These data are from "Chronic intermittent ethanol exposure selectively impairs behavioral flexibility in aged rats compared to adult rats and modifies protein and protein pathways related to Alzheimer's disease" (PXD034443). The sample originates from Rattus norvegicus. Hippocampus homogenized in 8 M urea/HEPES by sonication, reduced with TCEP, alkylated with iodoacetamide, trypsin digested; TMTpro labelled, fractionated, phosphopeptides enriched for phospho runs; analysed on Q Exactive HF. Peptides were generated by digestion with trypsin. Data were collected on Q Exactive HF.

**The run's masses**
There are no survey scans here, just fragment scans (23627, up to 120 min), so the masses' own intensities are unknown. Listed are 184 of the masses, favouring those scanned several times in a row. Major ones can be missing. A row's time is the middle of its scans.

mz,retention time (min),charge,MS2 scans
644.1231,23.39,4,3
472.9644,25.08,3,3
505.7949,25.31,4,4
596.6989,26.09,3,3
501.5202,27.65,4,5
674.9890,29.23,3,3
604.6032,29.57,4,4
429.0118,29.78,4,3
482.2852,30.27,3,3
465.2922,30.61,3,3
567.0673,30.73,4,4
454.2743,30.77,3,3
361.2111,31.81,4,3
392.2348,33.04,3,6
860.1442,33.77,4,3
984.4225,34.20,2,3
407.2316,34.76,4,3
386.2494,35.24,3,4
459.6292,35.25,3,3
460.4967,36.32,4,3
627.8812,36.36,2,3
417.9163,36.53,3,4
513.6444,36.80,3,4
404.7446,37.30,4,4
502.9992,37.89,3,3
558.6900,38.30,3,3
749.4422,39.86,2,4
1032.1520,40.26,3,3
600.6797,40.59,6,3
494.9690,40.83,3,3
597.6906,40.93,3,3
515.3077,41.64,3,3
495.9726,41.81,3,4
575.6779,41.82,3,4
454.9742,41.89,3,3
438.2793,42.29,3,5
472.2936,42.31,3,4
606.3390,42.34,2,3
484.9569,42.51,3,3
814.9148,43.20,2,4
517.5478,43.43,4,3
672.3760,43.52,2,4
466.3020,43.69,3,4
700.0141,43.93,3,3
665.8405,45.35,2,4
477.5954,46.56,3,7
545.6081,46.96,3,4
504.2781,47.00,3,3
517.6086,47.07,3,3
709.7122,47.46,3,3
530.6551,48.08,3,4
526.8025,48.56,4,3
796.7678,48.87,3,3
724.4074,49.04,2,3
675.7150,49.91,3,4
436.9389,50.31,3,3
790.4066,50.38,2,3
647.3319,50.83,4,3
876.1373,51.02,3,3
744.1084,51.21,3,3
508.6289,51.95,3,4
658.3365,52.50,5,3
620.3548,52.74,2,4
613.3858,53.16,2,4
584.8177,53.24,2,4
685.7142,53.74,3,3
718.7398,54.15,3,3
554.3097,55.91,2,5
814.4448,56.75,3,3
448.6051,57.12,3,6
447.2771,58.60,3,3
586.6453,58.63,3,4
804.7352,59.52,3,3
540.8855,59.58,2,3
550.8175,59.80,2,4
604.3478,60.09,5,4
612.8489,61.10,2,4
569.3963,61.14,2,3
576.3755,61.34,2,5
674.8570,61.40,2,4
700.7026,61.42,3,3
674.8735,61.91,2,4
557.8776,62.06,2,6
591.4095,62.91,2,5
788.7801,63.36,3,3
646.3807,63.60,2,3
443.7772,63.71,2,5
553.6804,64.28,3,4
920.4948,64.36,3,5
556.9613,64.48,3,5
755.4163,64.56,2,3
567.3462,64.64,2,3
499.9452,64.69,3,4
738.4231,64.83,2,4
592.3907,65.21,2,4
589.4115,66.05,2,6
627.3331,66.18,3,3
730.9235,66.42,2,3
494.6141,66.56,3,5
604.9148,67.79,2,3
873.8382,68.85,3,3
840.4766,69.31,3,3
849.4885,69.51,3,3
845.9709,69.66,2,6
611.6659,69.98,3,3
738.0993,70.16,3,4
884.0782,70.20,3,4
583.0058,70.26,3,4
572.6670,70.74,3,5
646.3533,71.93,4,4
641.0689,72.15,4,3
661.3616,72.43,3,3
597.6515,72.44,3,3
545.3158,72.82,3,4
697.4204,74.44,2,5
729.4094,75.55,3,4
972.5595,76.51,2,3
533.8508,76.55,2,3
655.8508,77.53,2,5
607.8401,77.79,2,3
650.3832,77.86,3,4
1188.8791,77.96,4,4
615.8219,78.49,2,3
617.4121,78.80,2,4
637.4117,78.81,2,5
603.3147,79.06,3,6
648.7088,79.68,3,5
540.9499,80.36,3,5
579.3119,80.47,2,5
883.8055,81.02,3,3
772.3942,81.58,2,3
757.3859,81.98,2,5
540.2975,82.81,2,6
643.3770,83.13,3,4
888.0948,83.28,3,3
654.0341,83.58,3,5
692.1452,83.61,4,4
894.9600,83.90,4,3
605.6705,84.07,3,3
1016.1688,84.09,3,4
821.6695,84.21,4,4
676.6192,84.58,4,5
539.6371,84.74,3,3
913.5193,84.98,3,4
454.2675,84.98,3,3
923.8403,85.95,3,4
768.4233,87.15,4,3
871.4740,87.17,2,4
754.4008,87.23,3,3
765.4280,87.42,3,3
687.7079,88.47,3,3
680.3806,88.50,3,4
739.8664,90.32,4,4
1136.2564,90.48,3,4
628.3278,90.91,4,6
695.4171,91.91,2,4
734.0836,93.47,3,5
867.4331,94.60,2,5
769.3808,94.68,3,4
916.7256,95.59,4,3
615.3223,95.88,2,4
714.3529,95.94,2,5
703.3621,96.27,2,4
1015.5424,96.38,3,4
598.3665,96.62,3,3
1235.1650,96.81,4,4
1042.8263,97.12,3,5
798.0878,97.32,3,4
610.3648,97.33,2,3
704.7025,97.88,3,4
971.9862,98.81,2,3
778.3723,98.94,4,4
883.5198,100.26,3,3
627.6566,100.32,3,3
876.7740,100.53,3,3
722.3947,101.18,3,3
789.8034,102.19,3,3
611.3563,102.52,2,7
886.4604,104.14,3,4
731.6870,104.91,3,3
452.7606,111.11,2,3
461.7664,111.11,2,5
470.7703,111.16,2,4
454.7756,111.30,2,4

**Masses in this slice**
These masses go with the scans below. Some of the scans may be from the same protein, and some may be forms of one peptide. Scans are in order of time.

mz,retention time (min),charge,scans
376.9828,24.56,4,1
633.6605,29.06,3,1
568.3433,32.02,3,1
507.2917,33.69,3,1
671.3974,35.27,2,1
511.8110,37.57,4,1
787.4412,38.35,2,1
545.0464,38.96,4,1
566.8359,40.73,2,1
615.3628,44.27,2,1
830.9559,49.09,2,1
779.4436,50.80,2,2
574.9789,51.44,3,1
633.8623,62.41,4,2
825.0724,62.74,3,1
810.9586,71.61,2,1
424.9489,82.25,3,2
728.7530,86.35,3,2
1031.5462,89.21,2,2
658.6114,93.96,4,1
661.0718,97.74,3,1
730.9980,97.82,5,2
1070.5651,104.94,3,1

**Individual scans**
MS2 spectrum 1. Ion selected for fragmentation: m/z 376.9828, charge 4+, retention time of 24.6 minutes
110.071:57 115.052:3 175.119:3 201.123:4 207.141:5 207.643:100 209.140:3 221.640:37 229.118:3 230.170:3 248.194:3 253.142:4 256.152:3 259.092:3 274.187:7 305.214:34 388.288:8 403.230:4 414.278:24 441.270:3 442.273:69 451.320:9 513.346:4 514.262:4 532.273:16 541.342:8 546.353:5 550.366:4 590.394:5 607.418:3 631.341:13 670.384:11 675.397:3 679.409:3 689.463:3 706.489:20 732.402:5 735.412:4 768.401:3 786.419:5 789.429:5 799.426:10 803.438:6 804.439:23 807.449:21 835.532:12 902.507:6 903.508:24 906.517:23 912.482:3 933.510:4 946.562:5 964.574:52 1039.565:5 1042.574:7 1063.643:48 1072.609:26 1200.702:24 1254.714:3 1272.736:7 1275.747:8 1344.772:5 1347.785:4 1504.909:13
Fragment matches: y1 451.320; y2 607.418; y3 706.489; y4 835.532; y5 964.574; y6 1063.643; b1 442.273; b1++ 221.640; b2 541.342; b3 670.384; b4 799.426; y2-NH3 590.394; y3-NH3 689.463; y5-H2O 946.562; a1 414.278; a2 513.346; precursor 1504.909; int. VE-CO 201.123; int. VE 229.118; int. EE 259.092; int. EEVR 514.262; immonium H 110.071; intact tag 305.214
Candidate peptides:
#1 [+304.2071]-HVEEVRK[+304.2071] (confident, 99%)

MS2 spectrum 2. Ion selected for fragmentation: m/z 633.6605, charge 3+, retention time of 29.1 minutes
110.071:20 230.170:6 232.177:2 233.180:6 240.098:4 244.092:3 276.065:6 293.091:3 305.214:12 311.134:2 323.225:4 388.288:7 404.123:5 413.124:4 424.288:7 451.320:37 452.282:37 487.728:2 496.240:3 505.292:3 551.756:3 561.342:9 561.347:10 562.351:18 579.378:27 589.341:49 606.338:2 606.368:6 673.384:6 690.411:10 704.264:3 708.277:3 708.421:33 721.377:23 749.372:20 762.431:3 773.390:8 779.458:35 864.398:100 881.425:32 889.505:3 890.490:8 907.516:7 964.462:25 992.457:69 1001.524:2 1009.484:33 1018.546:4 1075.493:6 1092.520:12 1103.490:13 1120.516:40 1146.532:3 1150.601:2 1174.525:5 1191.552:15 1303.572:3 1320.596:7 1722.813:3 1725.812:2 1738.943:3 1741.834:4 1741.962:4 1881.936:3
Fragment matches: y1 451.320; y2 579.378; y3 708.421; y4 779.458; y5 907.516; y7 1150.601; b1 452.282; b2 589.341; b3 749.372; b4 864.398; b5 992.457; b6 1120.516; b7 1191.552; b8 1320.596; y2-NH3 562.351; y3-H2O 690.411; y4-NH3 762.431; y5-H2O 889.505; y5-NH3 890.490; y6-NH3 1018.546; b5-H2O++ 487.728; b6-NH3 1103.490; b6-H2O++ 551.756; b7-NH3 1174.525; b8-NH3 1303.572; a1 424.288; a2 561.347; a3 721.377; a5 964.462; a6 1092.520; int. DQ 244.092; int. C[+57.0215]D 276.065; int. C[+57.0215]DQ 404.123; int. HC[+57.0215]D 413.124; immonium H 110.071; intact tag 305.214
Candidate peptides:
#1 [+304.2071]-FHC[+57.0215]DQQAEQK[+304.2071] (confident, 99%)

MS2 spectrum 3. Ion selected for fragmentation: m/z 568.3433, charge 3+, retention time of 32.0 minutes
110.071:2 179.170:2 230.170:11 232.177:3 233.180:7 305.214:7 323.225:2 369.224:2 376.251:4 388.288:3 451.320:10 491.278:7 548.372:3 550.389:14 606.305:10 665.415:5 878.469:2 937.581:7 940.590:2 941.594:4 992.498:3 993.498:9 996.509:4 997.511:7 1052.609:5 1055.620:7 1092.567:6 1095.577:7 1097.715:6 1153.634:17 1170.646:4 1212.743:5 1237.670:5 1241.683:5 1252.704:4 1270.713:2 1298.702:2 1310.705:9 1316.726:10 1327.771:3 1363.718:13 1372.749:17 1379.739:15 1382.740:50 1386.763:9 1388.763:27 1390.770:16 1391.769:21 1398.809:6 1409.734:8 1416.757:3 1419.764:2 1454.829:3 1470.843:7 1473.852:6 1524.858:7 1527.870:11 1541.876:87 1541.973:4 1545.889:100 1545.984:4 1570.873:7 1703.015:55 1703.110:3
Fragment matches: y1 451.320; y2 550.389; y3 665.415; y4 1097.715; y5 1212.743; y6 1327.771; b1 376.251; b2 491.278; b3 606.305; b5 1153.634; b6 1252.704; precursor 1703.015; intact tag 305.214
Candidate peptides:
#1 [+304.2071]-ADDK[+304.2071]DVK[+304.2071] (probable, 90%)

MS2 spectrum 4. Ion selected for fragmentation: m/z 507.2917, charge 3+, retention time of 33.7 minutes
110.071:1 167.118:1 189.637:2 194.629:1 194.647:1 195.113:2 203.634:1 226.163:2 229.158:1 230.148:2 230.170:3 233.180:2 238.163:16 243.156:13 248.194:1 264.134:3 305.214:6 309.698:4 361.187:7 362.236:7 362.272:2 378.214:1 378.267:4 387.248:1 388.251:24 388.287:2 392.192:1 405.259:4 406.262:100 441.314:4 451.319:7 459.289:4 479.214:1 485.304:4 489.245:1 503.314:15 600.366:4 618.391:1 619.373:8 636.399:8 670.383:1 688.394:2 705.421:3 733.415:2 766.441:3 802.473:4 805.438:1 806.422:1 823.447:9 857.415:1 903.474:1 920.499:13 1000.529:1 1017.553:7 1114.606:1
Fragment matches: y1 451.319; y1++ 226.163; y4 823.447; y5 920.499; y6 1017.553; y7 1114.606; b1 406.262; b2 503.314; b3 600.366; y4-H2O 805.438; y4-NH3 806.422; y5-NH3 903.474; y6-NH3 1000.529; b2-H2O 485.304; a1 378.267; int. PP-CO 167.118; int. PP 195.113; intact tag 305.214
Candidate peptides:
#1 [+304.2071]-TPPPDQEK[+304.2071] (confident, 98%)

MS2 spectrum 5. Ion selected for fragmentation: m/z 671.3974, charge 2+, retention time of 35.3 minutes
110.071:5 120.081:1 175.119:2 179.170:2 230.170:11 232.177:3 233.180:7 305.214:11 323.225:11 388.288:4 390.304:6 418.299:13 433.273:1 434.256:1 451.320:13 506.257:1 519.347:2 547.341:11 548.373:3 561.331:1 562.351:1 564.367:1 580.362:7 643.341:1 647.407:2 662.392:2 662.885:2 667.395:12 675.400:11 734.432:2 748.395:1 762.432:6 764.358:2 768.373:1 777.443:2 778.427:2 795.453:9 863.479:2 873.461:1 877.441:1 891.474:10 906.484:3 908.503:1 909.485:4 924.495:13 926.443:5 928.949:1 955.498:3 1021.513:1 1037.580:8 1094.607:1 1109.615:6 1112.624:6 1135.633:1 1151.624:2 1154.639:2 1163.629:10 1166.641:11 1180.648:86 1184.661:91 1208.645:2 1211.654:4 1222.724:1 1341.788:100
Fragment matches: y1 451.320; y2 580.362; y3 667.395; y5 795.453; y6 924.495; b1 418.299; b2 547.341; b4 675.400; b5 762.432; b6 891.474; y2-H2O 562.351; y5-H2O 777.443; y5-NH3 778.427; y6-H2O 906.484; b6-H2O 873.461; a1 390.304; a2 519.347; a4 647.407; a5 734.432; a6 863.479; precursor-H2O++ 662.392; precursor-NH3++ 662.885; precursor 1341.788; intact tag 305.214
Candidate peptides:
#1 [+304.2071]-LEGASEK[+304.2071] (possible, 40%)
#2 [+304.2071]-LEGSAEK[+304.2071] (unlikely, 35%)
The peaks leave doubt about the order of one residue pair.

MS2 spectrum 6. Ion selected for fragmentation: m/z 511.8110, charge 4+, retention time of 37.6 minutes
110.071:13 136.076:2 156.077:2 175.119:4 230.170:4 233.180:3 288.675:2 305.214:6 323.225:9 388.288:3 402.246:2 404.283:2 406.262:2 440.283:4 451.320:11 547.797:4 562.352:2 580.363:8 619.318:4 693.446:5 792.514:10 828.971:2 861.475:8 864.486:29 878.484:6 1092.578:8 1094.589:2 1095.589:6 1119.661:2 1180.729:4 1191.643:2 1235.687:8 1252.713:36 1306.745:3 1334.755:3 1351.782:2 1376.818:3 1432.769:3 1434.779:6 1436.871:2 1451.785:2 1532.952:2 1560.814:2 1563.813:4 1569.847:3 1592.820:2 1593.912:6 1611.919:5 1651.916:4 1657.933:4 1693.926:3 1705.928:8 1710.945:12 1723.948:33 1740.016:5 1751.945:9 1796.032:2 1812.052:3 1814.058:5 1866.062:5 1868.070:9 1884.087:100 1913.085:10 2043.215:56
Fragment matches: y1 451.320; y2 580.363; y3 693.446; y4 792.514; b2++ 288.675; b5 1252.713; b6 1351.782; b8 1593.912; y2-H2O 562.352; b5-NH3 1235.687; b6-NH3 1334.755; intact tag 305.214
Candidate peptides:
#1 [+304.2071]-RDEK[+304.2071]DVLEK[+304.2071] (confident, 99%)

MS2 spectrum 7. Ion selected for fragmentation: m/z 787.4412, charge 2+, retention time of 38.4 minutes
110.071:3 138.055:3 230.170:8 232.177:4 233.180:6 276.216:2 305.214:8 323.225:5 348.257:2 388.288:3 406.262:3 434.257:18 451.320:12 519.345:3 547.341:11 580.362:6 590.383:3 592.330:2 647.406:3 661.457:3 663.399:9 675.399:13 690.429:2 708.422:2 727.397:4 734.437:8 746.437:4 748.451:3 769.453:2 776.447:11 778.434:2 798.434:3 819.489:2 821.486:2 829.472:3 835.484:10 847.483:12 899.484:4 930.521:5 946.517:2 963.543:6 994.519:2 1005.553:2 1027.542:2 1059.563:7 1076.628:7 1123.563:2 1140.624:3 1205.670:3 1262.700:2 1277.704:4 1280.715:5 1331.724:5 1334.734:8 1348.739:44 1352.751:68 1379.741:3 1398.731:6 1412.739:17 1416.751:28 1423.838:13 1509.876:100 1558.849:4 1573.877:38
Fragment matches: y1 451.320; y2 580.362; y3 727.397; y4 798.434; y5 899.484; y6 1027.542; y7 1140.624; b1 434.257; b2 547.341; b3 675.399; b4 776.447; b5 847.483; b6 994.519; b7 1123.563; y3-CH4SO 663.399; y4-CH4SO 734.437; y5-CH4SO 835.484; y6-CH4SO 963.543; y7-CH4SO 1076.628; b5-H2O 829.472; b6-CH4SO 930.521; b7-CH4SO 1059.563; a1 406.262; a2 519.345; a3 647.406; a4 748.451; a5 819.489; precursor-H2O++ 778.434; precursor 1573.877; intact tag 305.214
Candidate peptides:
#1 [+304.2071]-ELQTAM[+15.9949]EK[+304.2071] (confident, 99%)

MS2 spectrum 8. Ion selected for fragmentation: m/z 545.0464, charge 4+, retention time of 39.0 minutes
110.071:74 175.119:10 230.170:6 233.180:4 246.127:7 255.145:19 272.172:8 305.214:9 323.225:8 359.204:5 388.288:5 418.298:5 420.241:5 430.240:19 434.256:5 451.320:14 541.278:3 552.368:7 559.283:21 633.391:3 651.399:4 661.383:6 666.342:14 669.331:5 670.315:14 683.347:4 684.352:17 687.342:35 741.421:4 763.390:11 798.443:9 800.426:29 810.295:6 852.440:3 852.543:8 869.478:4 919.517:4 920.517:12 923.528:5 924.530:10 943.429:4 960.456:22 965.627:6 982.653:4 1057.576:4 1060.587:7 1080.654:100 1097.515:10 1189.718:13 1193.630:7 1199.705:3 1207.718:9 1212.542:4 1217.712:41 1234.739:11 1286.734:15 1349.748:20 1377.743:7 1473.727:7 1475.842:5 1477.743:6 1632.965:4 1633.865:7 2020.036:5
Fragment matches: y1 175.119; y2 272.172; y3 359.204; y4 430.240; y5 559.283; y6 687.342; y7 800.426; y8 960.456; y9 1097.515; y10 1212.542; b1 420.241; b2 852.543; b3 965.627; b4 1080.654; b5 1217.712; b6 1377.743; y2-NH3 255.145; y5-H2O 541.278; y6-H2O 669.331; y6-NH3 670.315; y8-NH3 943.429; b5-H2O 1199.705; a5 1189.718; a6 1349.748; immonium H 110.071; intact tag 305.214
Candidate peptides:
#1 [+304.2071]-DK[+304.2071]LDHC[+57.0215]LQEASPR (confident, 99%)
Probable co-eluting peptide: [+304.2071]-ELGHGALAEK[+304.2071] [z=3] - y1 451.320; y3 651.399; b4 741.421; b5 798.443; b6 869.478

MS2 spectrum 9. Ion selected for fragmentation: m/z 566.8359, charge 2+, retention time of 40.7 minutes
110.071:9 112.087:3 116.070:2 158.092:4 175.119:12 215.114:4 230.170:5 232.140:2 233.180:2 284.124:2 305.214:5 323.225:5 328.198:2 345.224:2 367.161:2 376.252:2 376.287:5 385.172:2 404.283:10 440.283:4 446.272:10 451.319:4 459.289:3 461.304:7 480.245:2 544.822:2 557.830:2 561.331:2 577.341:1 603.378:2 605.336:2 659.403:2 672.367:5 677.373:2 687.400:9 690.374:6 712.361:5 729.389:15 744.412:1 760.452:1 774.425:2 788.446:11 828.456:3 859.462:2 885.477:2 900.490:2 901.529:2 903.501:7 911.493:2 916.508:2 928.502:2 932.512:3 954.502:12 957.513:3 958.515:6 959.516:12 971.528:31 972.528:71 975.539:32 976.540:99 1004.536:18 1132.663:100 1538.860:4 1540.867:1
Fragment matches: y1 175.119; y2 232.140; y3 345.224; y4 446.272; y6 672.367; y7 729.389; b1 404.283; b2 461.304; b4 687.400; b5 788.446; b6 901.529; y1-NH3 158.092; y2-NH3 215.114; y3-NH3 328.198; y7-NH3 712.361; a1 376.287; a4 659.403; a5 760.452; precursor-H2O++ 557.830; precursor 1132.663; immonium R-NH3 112.087; intact tag 305.214
Candidate peptides:
#1 [+304.2071]-VGPETLGR (confident, 99%)

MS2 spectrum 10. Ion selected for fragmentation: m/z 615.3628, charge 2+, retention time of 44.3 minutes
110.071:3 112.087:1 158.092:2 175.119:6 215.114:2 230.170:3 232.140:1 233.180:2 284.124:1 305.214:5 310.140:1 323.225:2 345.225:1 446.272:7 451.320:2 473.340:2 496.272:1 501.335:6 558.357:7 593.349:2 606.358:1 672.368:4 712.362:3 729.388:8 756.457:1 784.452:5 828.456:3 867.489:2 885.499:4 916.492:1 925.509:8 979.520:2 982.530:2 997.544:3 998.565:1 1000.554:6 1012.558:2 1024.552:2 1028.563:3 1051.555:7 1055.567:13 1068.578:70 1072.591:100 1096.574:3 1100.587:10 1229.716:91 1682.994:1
Compared with scan 9, the neutral mass is about 97.05 Da heavier. The peaks in common include scan 9's y1, y2, y3, y4, y6 and y7. Shifted by that mass: scan 9's b1 to 501.335 (b2 here), b2 to 558.357 (b3 here), b4 to 784.452 (b5 here), b5 to 885.499 (b6 here).
Fragment matches: y1 175.119; y2 232.140; y3 345.225; y4 446.272; y6 672.368; y7 729.388; y8 828.456; b2 501.335; b3 558.357; b5 784.452; b6 885.499; y1-NH3 158.092; y2-NH3 215.114; y7-NH3 712.362; b6-H2O 867.489; a2 473.340; a5 756.457; precursor-H2O++ 606.358; precursor 1229.716; immonium R-NH3 112.087; intact tag 305.214
Candidate peptides:
#1 [+304.2071]-PVGPETLGR (confident, 99%)

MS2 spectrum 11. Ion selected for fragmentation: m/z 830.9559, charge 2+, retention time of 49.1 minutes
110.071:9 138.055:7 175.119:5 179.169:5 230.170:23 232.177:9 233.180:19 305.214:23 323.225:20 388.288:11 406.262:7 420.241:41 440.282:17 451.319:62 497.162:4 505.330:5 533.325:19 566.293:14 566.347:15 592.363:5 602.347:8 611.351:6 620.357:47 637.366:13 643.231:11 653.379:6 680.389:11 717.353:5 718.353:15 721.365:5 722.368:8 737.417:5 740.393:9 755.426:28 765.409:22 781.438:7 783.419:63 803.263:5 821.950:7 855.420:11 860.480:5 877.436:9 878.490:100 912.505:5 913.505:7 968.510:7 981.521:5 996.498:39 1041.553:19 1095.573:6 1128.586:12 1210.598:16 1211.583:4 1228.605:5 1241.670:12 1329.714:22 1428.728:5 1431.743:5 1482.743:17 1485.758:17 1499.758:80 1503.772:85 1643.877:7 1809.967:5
Fragment matches: y1 451.319; y2 566.347; y3 680.389; y4 781.438; y5 878.490; y6 1041.553; y7 1128.586; y8 1241.670; b1 420.241; b2 533.325; b3 620.357; b4 783.419; b6 981.521; b7 1095.573; b8 1210.598; y5-H2O 860.480; b3-H2O 602.347; b4-H2O 765.409; a2 505.330; a3 592.363; a4 755.426; precursor-H2O++ 821.950; intact tag 305.214
Candidate peptides:
#1 [+304.2071]-DLSYPTNDK[+304.2071] (confident, 99%)

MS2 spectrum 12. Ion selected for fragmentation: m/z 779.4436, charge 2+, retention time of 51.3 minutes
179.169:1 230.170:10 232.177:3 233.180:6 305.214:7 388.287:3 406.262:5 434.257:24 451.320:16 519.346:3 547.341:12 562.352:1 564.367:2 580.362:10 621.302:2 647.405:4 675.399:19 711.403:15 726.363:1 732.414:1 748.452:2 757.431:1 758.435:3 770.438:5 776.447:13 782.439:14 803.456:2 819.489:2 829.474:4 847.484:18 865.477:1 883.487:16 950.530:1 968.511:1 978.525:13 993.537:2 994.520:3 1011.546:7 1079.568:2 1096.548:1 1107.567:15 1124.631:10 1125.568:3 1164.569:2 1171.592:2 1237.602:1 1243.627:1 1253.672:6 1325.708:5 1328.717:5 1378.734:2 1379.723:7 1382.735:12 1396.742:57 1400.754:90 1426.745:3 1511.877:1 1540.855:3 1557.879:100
Compared with scan 7, the neutral mass is about 16.00 Da lighter. Shared peaks include that scan's b1, b2, b3, b4, b5, y1 and y2. Moved by the same mass: scan 7's b6 to 978.525, b7 to 1107.567, y3 to 711.403, y4 to 782.439, y5 to 883.487.
Fragment matches: y1 451.320; y2 580.362; y3 711.403; y4 782.439; y5 883.487; y6 1011.546; y7 1124.631; b1 434.257; b2 547.341; b3 675.399; b4 776.447; b5 847.484; b6 978.525; b7 1107.567; y2-H2O 562.352; y5-H2O 865.477; y6-H2O 993.537; y6-NH3 994.520; b4-H2O 758.435; b5-H2O 829.474; a1 406.262; a2 519.346; a3 647.405; a4 748.452; a5 819.489; a6 950.530; a7 1079.568; precursor-H2O++ 770.438; precursor 1557.879; intact tag 305.214
Candidate peptides:
#1 [+304.2071]-ELQTAMEK[+304.2071] (confident, 99%)

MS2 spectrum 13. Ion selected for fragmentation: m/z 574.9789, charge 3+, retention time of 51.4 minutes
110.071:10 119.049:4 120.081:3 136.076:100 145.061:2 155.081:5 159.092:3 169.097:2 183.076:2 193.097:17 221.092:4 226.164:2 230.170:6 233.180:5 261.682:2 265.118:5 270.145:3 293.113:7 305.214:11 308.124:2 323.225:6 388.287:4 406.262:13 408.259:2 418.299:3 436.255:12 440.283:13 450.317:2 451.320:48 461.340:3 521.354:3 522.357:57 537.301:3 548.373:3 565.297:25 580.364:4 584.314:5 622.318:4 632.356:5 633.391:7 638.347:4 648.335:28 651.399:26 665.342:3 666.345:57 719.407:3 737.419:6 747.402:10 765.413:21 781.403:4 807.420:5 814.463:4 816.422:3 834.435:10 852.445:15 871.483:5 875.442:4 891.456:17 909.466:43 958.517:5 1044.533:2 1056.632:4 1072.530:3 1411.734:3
Fragment matches: y1 451.320; y1++ 226.164; y2 522.357; y2++ 261.682; y3 651.399; y4 814.463; y5 871.483; y6 958.517; b1 436.255; b2 565.297; b3 666.345; b4 765.413; b5 852.445; b6 909.466; b7 1072.530; y3-H2O 633.391; b3-H2O 648.335; b4-H2O 747.402; b5-H2O 834.435; b6-H2O 891.456; a1 408.259; a2 537.301; a3 638.347; a4 737.419; a7 1044.533; int. SG 145.061; int. GY-CO 193.097; int. GY 221.092; int. YE-CO 265.118; int. YE 293.113; int. SGY 308.124; immonium Y 136.076; intact tag 305.214
Candidate peptides:
#1 [+304.2071]-METVSGYEAK[+304.2071] (confident, 99%)

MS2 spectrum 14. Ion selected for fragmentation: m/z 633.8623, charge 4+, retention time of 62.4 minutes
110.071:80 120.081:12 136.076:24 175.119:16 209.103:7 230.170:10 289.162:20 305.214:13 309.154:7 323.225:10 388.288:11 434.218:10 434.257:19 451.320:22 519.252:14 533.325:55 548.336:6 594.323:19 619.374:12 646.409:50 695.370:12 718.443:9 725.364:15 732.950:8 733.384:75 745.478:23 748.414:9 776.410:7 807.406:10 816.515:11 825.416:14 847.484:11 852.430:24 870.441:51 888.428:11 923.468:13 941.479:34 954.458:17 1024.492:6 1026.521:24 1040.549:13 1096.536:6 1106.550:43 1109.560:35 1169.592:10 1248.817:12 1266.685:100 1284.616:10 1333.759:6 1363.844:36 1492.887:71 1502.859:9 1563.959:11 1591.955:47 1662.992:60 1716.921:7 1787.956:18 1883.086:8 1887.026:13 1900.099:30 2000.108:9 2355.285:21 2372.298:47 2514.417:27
Fragment matches: y1 175.119; y2 289.162; y4 519.252; y6 733.384; y7 870.441; y8 941.479; y9 1040.549; y10 1169.592; y11 1284.616; y12 1716.921; y13 1787.956; y14 1887.026; y15 2000.108; b1 434.257; b2 533.325; b3 646.409; b4 745.478; b5 816.515; b6 1248.817; b7 1363.844; b8 1492.887; b9 1591.955; b10 1662.992; y7-H2O 852.430; y8-H2O 923.468; b12-H2O 1883.086; a9 1563.959; int. AH 209.103; int. K[+304.2071]D 548.336; int. AK[+304.2071]D 619.374; int. VAK[+304.2071]D 718.443; int. AK[+304.2071]DE 748.414; immonium H 110.071; intact tag 305.214
Candidate peptides:
#1 [+304.2071]-EVIVAK[+304.2071]DEVAHTLTENR (confident, 99%)

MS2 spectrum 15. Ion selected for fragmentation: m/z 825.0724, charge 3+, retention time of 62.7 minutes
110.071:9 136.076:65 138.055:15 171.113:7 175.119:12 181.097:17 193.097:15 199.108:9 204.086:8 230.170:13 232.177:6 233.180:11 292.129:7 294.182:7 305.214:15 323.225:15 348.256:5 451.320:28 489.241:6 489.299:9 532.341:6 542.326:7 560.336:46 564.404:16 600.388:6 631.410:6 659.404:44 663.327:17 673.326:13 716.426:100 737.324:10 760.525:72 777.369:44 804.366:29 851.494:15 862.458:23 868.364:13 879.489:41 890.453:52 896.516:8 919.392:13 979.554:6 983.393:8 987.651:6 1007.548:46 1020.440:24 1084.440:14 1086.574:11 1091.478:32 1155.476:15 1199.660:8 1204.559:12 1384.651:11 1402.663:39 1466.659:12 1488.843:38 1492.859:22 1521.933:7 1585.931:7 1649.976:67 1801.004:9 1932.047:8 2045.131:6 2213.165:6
Fragment matches: y1 175.119; y6 737.324; y7 868.364; y8 983.393; y9 1084.440; y10 1155.476; y13 1466.659; b2 489.299; b3 560.336; b4 659.404; b5 716.426; b6 879.489; b7 1007.548; y6-CH4SO 673.326; y7-CH4SO 804.366; y8-CH4SO 919.392; y9-CH4SO 1020.440; y10-CH4SO 1091.478; y11-CH4SO 1204.559; y13-CH4SO 1402.663; b3-H2O 542.326; a3 532.341; a4 631.410; a6 851.494; a7 979.554; immonium Y 136.076; intact tag 305.214
Candidate peptides:
#1 [+304.2071]-PSAVGYQPTLATDMGTM[+15.9949]QER (probable, 95%)

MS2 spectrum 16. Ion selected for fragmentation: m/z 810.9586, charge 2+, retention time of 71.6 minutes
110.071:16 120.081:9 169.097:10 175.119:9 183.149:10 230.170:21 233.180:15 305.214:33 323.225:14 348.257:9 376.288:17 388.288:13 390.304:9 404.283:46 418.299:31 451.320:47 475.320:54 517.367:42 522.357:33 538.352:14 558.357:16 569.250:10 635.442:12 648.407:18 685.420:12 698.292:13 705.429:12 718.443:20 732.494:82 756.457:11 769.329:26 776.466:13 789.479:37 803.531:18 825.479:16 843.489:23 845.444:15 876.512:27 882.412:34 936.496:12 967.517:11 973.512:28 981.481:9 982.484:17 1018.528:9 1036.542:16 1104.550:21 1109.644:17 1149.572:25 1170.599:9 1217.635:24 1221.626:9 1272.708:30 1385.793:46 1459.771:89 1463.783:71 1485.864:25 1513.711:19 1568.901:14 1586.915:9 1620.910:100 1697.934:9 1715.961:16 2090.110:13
Fragment matches: y1 451.320; y2 538.352; y3 685.420; y4 845.444; y6 973.512; y7 1104.550; y8 1217.635; b1 404.283; b2 517.367; b3 648.407; b4 705.429; b5 776.466; b6 936.496; b8 1170.599; a1 376.288; precursor 1620.910; immonium F 120.081; intact tag 305.214
Candidate peptides:
#1 [+304.2071]-VLMGAC[+57.0215]FSK[+304.2071] (confident, 99%)

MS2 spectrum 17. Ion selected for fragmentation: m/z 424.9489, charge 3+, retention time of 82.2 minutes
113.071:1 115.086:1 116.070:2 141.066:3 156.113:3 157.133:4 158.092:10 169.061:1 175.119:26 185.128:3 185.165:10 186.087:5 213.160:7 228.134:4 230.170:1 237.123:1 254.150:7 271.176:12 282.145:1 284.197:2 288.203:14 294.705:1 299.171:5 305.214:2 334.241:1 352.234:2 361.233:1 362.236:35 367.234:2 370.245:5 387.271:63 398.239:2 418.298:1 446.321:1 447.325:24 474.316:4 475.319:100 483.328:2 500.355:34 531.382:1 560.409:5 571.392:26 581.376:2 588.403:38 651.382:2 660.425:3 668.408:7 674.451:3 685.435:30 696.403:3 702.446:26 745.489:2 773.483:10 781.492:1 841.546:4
Fragment matches: y1 175.119; y2 288.203; y3 387.271; y4 500.355; y5 571.392; y6 685.435; b1 362.236; b2 475.319; b3 588.403; b4 702.446; b5 773.483; y1-NH3 158.092; y2-NH3 271.176; y3-NH3 370.245; y4-NH3 483.328; y6-NH3 668.408; y7-NH3 781.492; a1 334.241; a2 447.325; a3 560.409; a4 674.451; a5 745.489; int. AI-CO 157.133; int. AI 185.128; int. IV-CO 185.165; int. NA 186.087; int. IV 213.160; int. LN 228.134; int. AIV 284.197; int. LNA 299.171; int. NAIV 398.239; intact tag 305.214
Candidate peptides:
#1 [+304.2071]-GLLNAIVIR (confident, 99%)

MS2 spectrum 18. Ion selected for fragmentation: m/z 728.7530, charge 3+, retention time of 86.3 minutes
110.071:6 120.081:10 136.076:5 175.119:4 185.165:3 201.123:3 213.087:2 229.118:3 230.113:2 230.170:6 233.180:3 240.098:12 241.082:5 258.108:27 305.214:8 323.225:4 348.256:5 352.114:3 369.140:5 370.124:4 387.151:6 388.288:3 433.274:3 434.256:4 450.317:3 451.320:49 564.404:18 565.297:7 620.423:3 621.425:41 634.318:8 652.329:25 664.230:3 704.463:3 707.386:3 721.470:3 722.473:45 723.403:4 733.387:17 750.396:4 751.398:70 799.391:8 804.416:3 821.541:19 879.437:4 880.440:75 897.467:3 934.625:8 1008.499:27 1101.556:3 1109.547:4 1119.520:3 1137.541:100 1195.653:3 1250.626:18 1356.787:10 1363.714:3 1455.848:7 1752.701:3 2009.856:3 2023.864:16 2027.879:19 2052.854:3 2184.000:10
Fragment matches: y1 451.320; y2 564.404; y3 621.425; y4 722.473; y5 821.541; y6 934.625; b1 434.256; b2 565.297; b3 652.329; b4 751.398; b5 880.440; b6 1008.499; b7 1137.541; b8 1250.626; b9 1363.714; y4-H2O 704.463; b3-H2O 634.318; b4-H2O 733.387; a4 723.403; a7 1109.547; int. VT 201.123; int. VE 229.118; int. EQ-CO 230.113; int. EQ-H2O 240.098; int. EQ 258.108; int. EQE-H2O 369.140; int. EQE 387.151; intact tag 305.214
Candidate peptides:
#1 [+304.2071]-EMSVEQEILVTGIK[+304.2071] (confident, 99%)

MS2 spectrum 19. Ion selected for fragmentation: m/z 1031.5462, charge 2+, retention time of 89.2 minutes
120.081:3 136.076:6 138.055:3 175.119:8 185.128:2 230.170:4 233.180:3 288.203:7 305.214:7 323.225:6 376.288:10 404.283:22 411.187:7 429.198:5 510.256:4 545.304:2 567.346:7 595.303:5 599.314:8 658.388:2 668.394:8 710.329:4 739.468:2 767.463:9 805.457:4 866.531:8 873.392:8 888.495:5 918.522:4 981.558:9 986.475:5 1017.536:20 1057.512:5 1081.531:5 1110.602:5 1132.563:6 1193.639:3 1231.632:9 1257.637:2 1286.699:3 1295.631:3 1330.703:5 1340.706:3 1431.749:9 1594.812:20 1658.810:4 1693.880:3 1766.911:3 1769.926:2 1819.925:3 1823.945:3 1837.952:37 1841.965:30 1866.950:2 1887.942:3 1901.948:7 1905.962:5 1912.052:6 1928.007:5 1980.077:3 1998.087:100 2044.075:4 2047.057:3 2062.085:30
Fragment matches: y1 175.119; y2 288.203; y5 545.304; y6 658.388; y7 805.457; y9 1081.531; y11 1295.631; y14 1658.810; b1 404.283; b2 567.346; b3 668.394; b4 767.463; b5 866.531; b6 981.558; b7 1110.602; b8 1257.637; y8-CH4SO 888.495; y9-CH4SO 1017.536; y10-CH4SO 1132.563; y11-CH4SO 1231.632; y12-CH4SO 1330.703; y13-CH4SO 1431.749; y14-CH4SO 1594.812; b8-CH4SO 1193.639; b9-CH4SO 1340.706; a1 376.288; a4 739.468; precursor 2062.085; immonium F 120.081; immonium Y 136.076; intact tag 305.214
Candidate peptides:
#1 [+304.2071]-VYTVVDEM[+15.9949]FLAGEIR (confident, 99%)

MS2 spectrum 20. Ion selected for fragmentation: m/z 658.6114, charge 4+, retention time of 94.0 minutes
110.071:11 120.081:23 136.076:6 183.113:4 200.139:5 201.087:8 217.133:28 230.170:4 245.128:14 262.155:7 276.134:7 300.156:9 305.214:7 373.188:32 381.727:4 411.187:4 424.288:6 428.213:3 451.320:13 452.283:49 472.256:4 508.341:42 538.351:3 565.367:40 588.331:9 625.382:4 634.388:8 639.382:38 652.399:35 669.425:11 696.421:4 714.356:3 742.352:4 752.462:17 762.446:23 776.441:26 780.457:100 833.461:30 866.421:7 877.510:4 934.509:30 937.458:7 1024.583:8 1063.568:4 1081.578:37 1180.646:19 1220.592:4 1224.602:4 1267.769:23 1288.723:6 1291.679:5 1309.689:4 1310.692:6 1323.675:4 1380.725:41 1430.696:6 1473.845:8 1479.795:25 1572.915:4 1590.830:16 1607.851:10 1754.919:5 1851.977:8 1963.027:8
Fragment matches: y1 451.320; y2 508.341; y3 639.382; y4 776.441; y5 833.461; y6 934.509; y7 1081.578; y8 1180.646; y9 1309.689; y10 1380.725; y11 1479.795; y12 1607.851; y13 1754.919; y14 1851.977; b1 452.283; b2 565.367; b3 652.399; b4 780.457; b5 877.510; b6 1024.583; y7-H2O 1063.568; y9-H2O 1291.679; y12-NH3 1590.830; b3-H2O 634.388; b4-H2O 762.446; a1 424.288; a4 752.462; int. AE 201.087; int. PF-CO 217.133; int. PF 245.128; int. FQ 276.134; int. VAE 300.156; int. QPF 373.188; int. QVAE 428.213; int. PFQV 472.256; immonium H 110.071; immonium F 120.081; intact tag 305.214; y9 M+1 1310.692
Candidate peptides:
#1 [+304.2071]-FLSQPFQVAEVFTGHMGK[+304.2071] (confident, 99%)

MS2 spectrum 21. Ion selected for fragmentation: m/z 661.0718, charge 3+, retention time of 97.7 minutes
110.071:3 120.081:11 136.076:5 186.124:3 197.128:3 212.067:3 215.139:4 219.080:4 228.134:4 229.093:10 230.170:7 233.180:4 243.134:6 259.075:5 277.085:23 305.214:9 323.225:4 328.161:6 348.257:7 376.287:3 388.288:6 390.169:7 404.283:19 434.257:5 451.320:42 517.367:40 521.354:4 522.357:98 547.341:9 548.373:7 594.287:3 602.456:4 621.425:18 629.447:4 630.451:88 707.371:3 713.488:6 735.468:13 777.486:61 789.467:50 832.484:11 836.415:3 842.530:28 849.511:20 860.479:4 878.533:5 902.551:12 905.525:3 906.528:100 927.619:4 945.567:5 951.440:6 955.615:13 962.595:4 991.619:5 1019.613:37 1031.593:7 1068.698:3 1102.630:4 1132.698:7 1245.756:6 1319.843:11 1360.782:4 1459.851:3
Fragment matches: y1 451.320; y2 522.357; y3 621.425; y4 735.468; y5 849.511; y6 962.595; y11++ 789.467; b1 404.283; b2 517.367; b3 630.451; b4 777.486; b5 906.528; b6 1019.613; b7 1132.698; b9 1360.782; b10 1459.851; y5-NH3 832.484; y6-NH3 945.567; b4-CH4SO 713.488; b5-CH4SO 842.530; b6-CH4SO 955.615; b7-CH4SO 1068.698; a1 376.287; a3 602.456; a5 878.533; a6 991.619; int. EL-CO 215.139; int. IN 228.134; int. NN 229.093; int. EL 243.134; int. M[+15.9949]E-H2O 259.075; int. M[+15.9949]E 277.085; int. NNV 328.161; int. IM[+15.9949]E 390.169; intact tag 305.214
Candidate peptides:
#1 [+304.2071]-VLIM[+15.9949]ELINNVAK[+304.2071] (confident, 99%)

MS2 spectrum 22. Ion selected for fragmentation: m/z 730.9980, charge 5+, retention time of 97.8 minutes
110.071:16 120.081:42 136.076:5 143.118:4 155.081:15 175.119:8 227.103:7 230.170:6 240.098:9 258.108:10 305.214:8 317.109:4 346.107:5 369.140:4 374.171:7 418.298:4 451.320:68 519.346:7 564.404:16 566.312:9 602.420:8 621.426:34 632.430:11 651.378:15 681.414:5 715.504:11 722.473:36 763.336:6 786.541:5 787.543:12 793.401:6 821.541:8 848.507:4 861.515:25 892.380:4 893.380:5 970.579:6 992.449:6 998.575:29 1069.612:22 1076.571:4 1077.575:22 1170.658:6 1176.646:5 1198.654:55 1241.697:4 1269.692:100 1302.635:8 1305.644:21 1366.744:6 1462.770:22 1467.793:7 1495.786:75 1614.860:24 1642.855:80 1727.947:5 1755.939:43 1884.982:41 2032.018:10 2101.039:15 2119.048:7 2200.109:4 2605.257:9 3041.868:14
Against scan 18, the neutral mass is about 1466.72 Da heavier. Shared peaks include scan 18's y1, y2, y3, y4 and y5. Moved by the same mass: that scan's b2 to 2032.018 (b15 here), b3 to 2119.048 (b16 here).
Fragment matches: y1 451.320; y2 564.404; y3 621.426; y4 722.473; y5 821.541; b3 651.378; b5 861.515; b6 998.575; b7 1069.612; b8 1198.654; b9 1269.692; b10 1366.744; b11 1495.786; b12 1642.855; b13 1755.939; b14 1884.982; b15 2032.018; b16 2119.048; b20++ 1302.635; b16-H2O 2101.039; b17-H2O 2200.109; a6 970.579; a8 1170.658; a9 1241.697; a11 1467.793; a12 1614.860; a13 1727.947; int. PE 227.103; int. EQ-H2O 240.098; int. EQ 258.108; int. PEF 374.171; int. PEFIEM[+15.9949] 763.336; immonium H 110.071; immonium F 120.081; intact tag 305.214
Candidate peptides:
#1 [+304.2071]-QFAPIHAEAPEFIEM[+15.9949]SVEQEILVTGIK[+304.2071] (confident, 99%)

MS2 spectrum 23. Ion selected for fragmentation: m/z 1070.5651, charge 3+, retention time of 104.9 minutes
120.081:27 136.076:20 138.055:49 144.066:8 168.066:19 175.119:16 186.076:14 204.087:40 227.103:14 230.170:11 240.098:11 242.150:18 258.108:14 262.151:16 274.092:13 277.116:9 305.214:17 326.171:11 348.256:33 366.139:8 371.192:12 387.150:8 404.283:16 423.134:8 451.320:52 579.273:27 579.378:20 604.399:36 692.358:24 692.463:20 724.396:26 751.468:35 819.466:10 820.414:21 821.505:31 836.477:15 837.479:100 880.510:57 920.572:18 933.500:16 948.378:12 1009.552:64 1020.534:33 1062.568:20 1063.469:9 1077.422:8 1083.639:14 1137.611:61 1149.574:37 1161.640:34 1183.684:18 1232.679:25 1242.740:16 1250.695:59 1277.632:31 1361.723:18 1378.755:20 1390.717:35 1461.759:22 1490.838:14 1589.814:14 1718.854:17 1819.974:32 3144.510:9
Fragment matches: y1 175.119; y2 262.151; y5 579.273; y6 692.358; y7 820.414; y8 933.500; y9 1020.534; y10 1149.574; y11 1277.632; y12 1390.717; y13 1461.759; y14 1589.814; y15 1718.854; b1 404.283; b3 604.399; b4 751.468; b5 880.510; b6 1009.552; b7 1137.611; b8 1250.695; b9 1378.755; b13 1819.974; b8-H2O 1232.679; b9-NH3 1361.723; int. EQ-H2O 240.098; int. QL 242.150; int. EQ 258.108; int. FE 277.116; int. EQL 371.192; int. EEQ 387.150; immonium F 120.081; intact tag 305.214
Candidate peptides:
#1 [+304.2071]-VTVFEEQLQLEQALQESLQLSTESR (confident, 99%)
Probable co-eluting peptide: [+304.2071]-GNFTLPEVAEC[+57.0215]FDEITYVELQK[+304.2071] [z=3] - y1 451.320; y2 579.378; y3 692.463; b4 724.396; y4 821.505; b5 837.479; y5 920.572; y6 1083.639

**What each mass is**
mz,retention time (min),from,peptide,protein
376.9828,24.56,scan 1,[+304.2071]-HVEEVRK[+304.2071],Stmn1
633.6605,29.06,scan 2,[+304.2071]-FHC[+57.0215]DQQAEQK[+304.2071],Cracd
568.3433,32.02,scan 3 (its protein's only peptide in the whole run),[+304.2071]-ADDK[+304.2071]DVK[+304.2071],Zwint (rests on one peptide)
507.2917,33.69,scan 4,[+304.2071]-TPPPDQEK[+304.2071],Lactb
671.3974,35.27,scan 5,[+304.2071]-LEGASEK[+304.2071] (only a guess),-
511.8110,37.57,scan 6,[+304.2071]-RDEK[+304.2071]DVLEK[+304.2071],Cracd
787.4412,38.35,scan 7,[+304.2071]-ELQTAM[+15.9949]EK[+304.2071],Mpp2
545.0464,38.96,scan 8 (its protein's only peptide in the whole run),[+304.2071]-DK[+304.2071]LDHC[+57.0215]LQEASPR,Ghdc (rests on one peptide)
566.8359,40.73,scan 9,[+304.2071]-VGPETLGR,Atp5f1b
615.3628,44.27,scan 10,[+304.2071]-PVGPETLGR,Atp5f1b
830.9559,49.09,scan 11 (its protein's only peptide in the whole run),[+304.2071]-DLSYPTNDK[+304.2071],Tbc1d4 (rests on one peptide)
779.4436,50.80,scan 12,[+304.2071]-ELQTAMEK[+304.2071],Mpp2
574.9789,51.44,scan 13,[+304.2071]-METVSGYEAK[+304.2071],Ankrd13d
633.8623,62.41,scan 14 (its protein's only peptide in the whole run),[+304.2071]-EVIVAK[+304.2071]DEVAHTLTENR,Akt1 (rests on one peptide)
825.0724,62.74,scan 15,[+304.2071]-PSAVGYQPTLATDMGTM[+15.9949]QER,Atp5f1b
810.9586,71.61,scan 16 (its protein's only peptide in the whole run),[+304.2071]-VLMGAC[+57.0215]FSK[+304.2071],Map4k5 (rests on one peptide)
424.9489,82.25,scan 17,[+304.2071]-GLLNAIVIR,Oat
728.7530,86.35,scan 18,[+304.2071]-EMSVEQEILVTGIK[+304.2071],Atp5f1b
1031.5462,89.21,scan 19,[+304.2071]-VYTVVDEM[+15.9949]FLAGEIR,Ap2s1
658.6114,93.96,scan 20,[+304.2071]-FLSQPFQVAEVFTGHMGK[+304.2071],Atp5f1b
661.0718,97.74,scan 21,[+304.2071]-VLIM[+15.9949]ELINNVAK[+304.2071],Atp5f1b
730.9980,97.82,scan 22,[+304.2071]-QFAPIHAEAPEFIEM[+15.9949]SVEQEILVTGIK[+304.2071],Atp5f1b
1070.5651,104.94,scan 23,[+304.2071]-VTVFEEQLQLEQALQESLQLSTESR,Ankrd13d

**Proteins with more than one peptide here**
- Scans 2 and 6: 2 peptides of Capping protein inhibiting regulator of actin dynamics (Cracd, A0ABK0LCY4). These scans cover residues 964-973 and 1133-1141 of its 1336 residues.
- Scans 9, 10, 15, 18, 20, 21 and 22: 7 peptides of ATP synthase F(1) complex catalytic subunit beta, mitochondrial (Atp5f1b, P10719). These scans cover residues 135-143, 162-188, 214-225, 326-345 and 463-480 of its 529 residues.
- Scans 13 and 23: 2 peptides of Ankyrin repeat domain 13 family, member D (Predicted) (Ankrd13d, A6HYX0). These scans cover residues 257-266 and 524-548 of its 605 residues.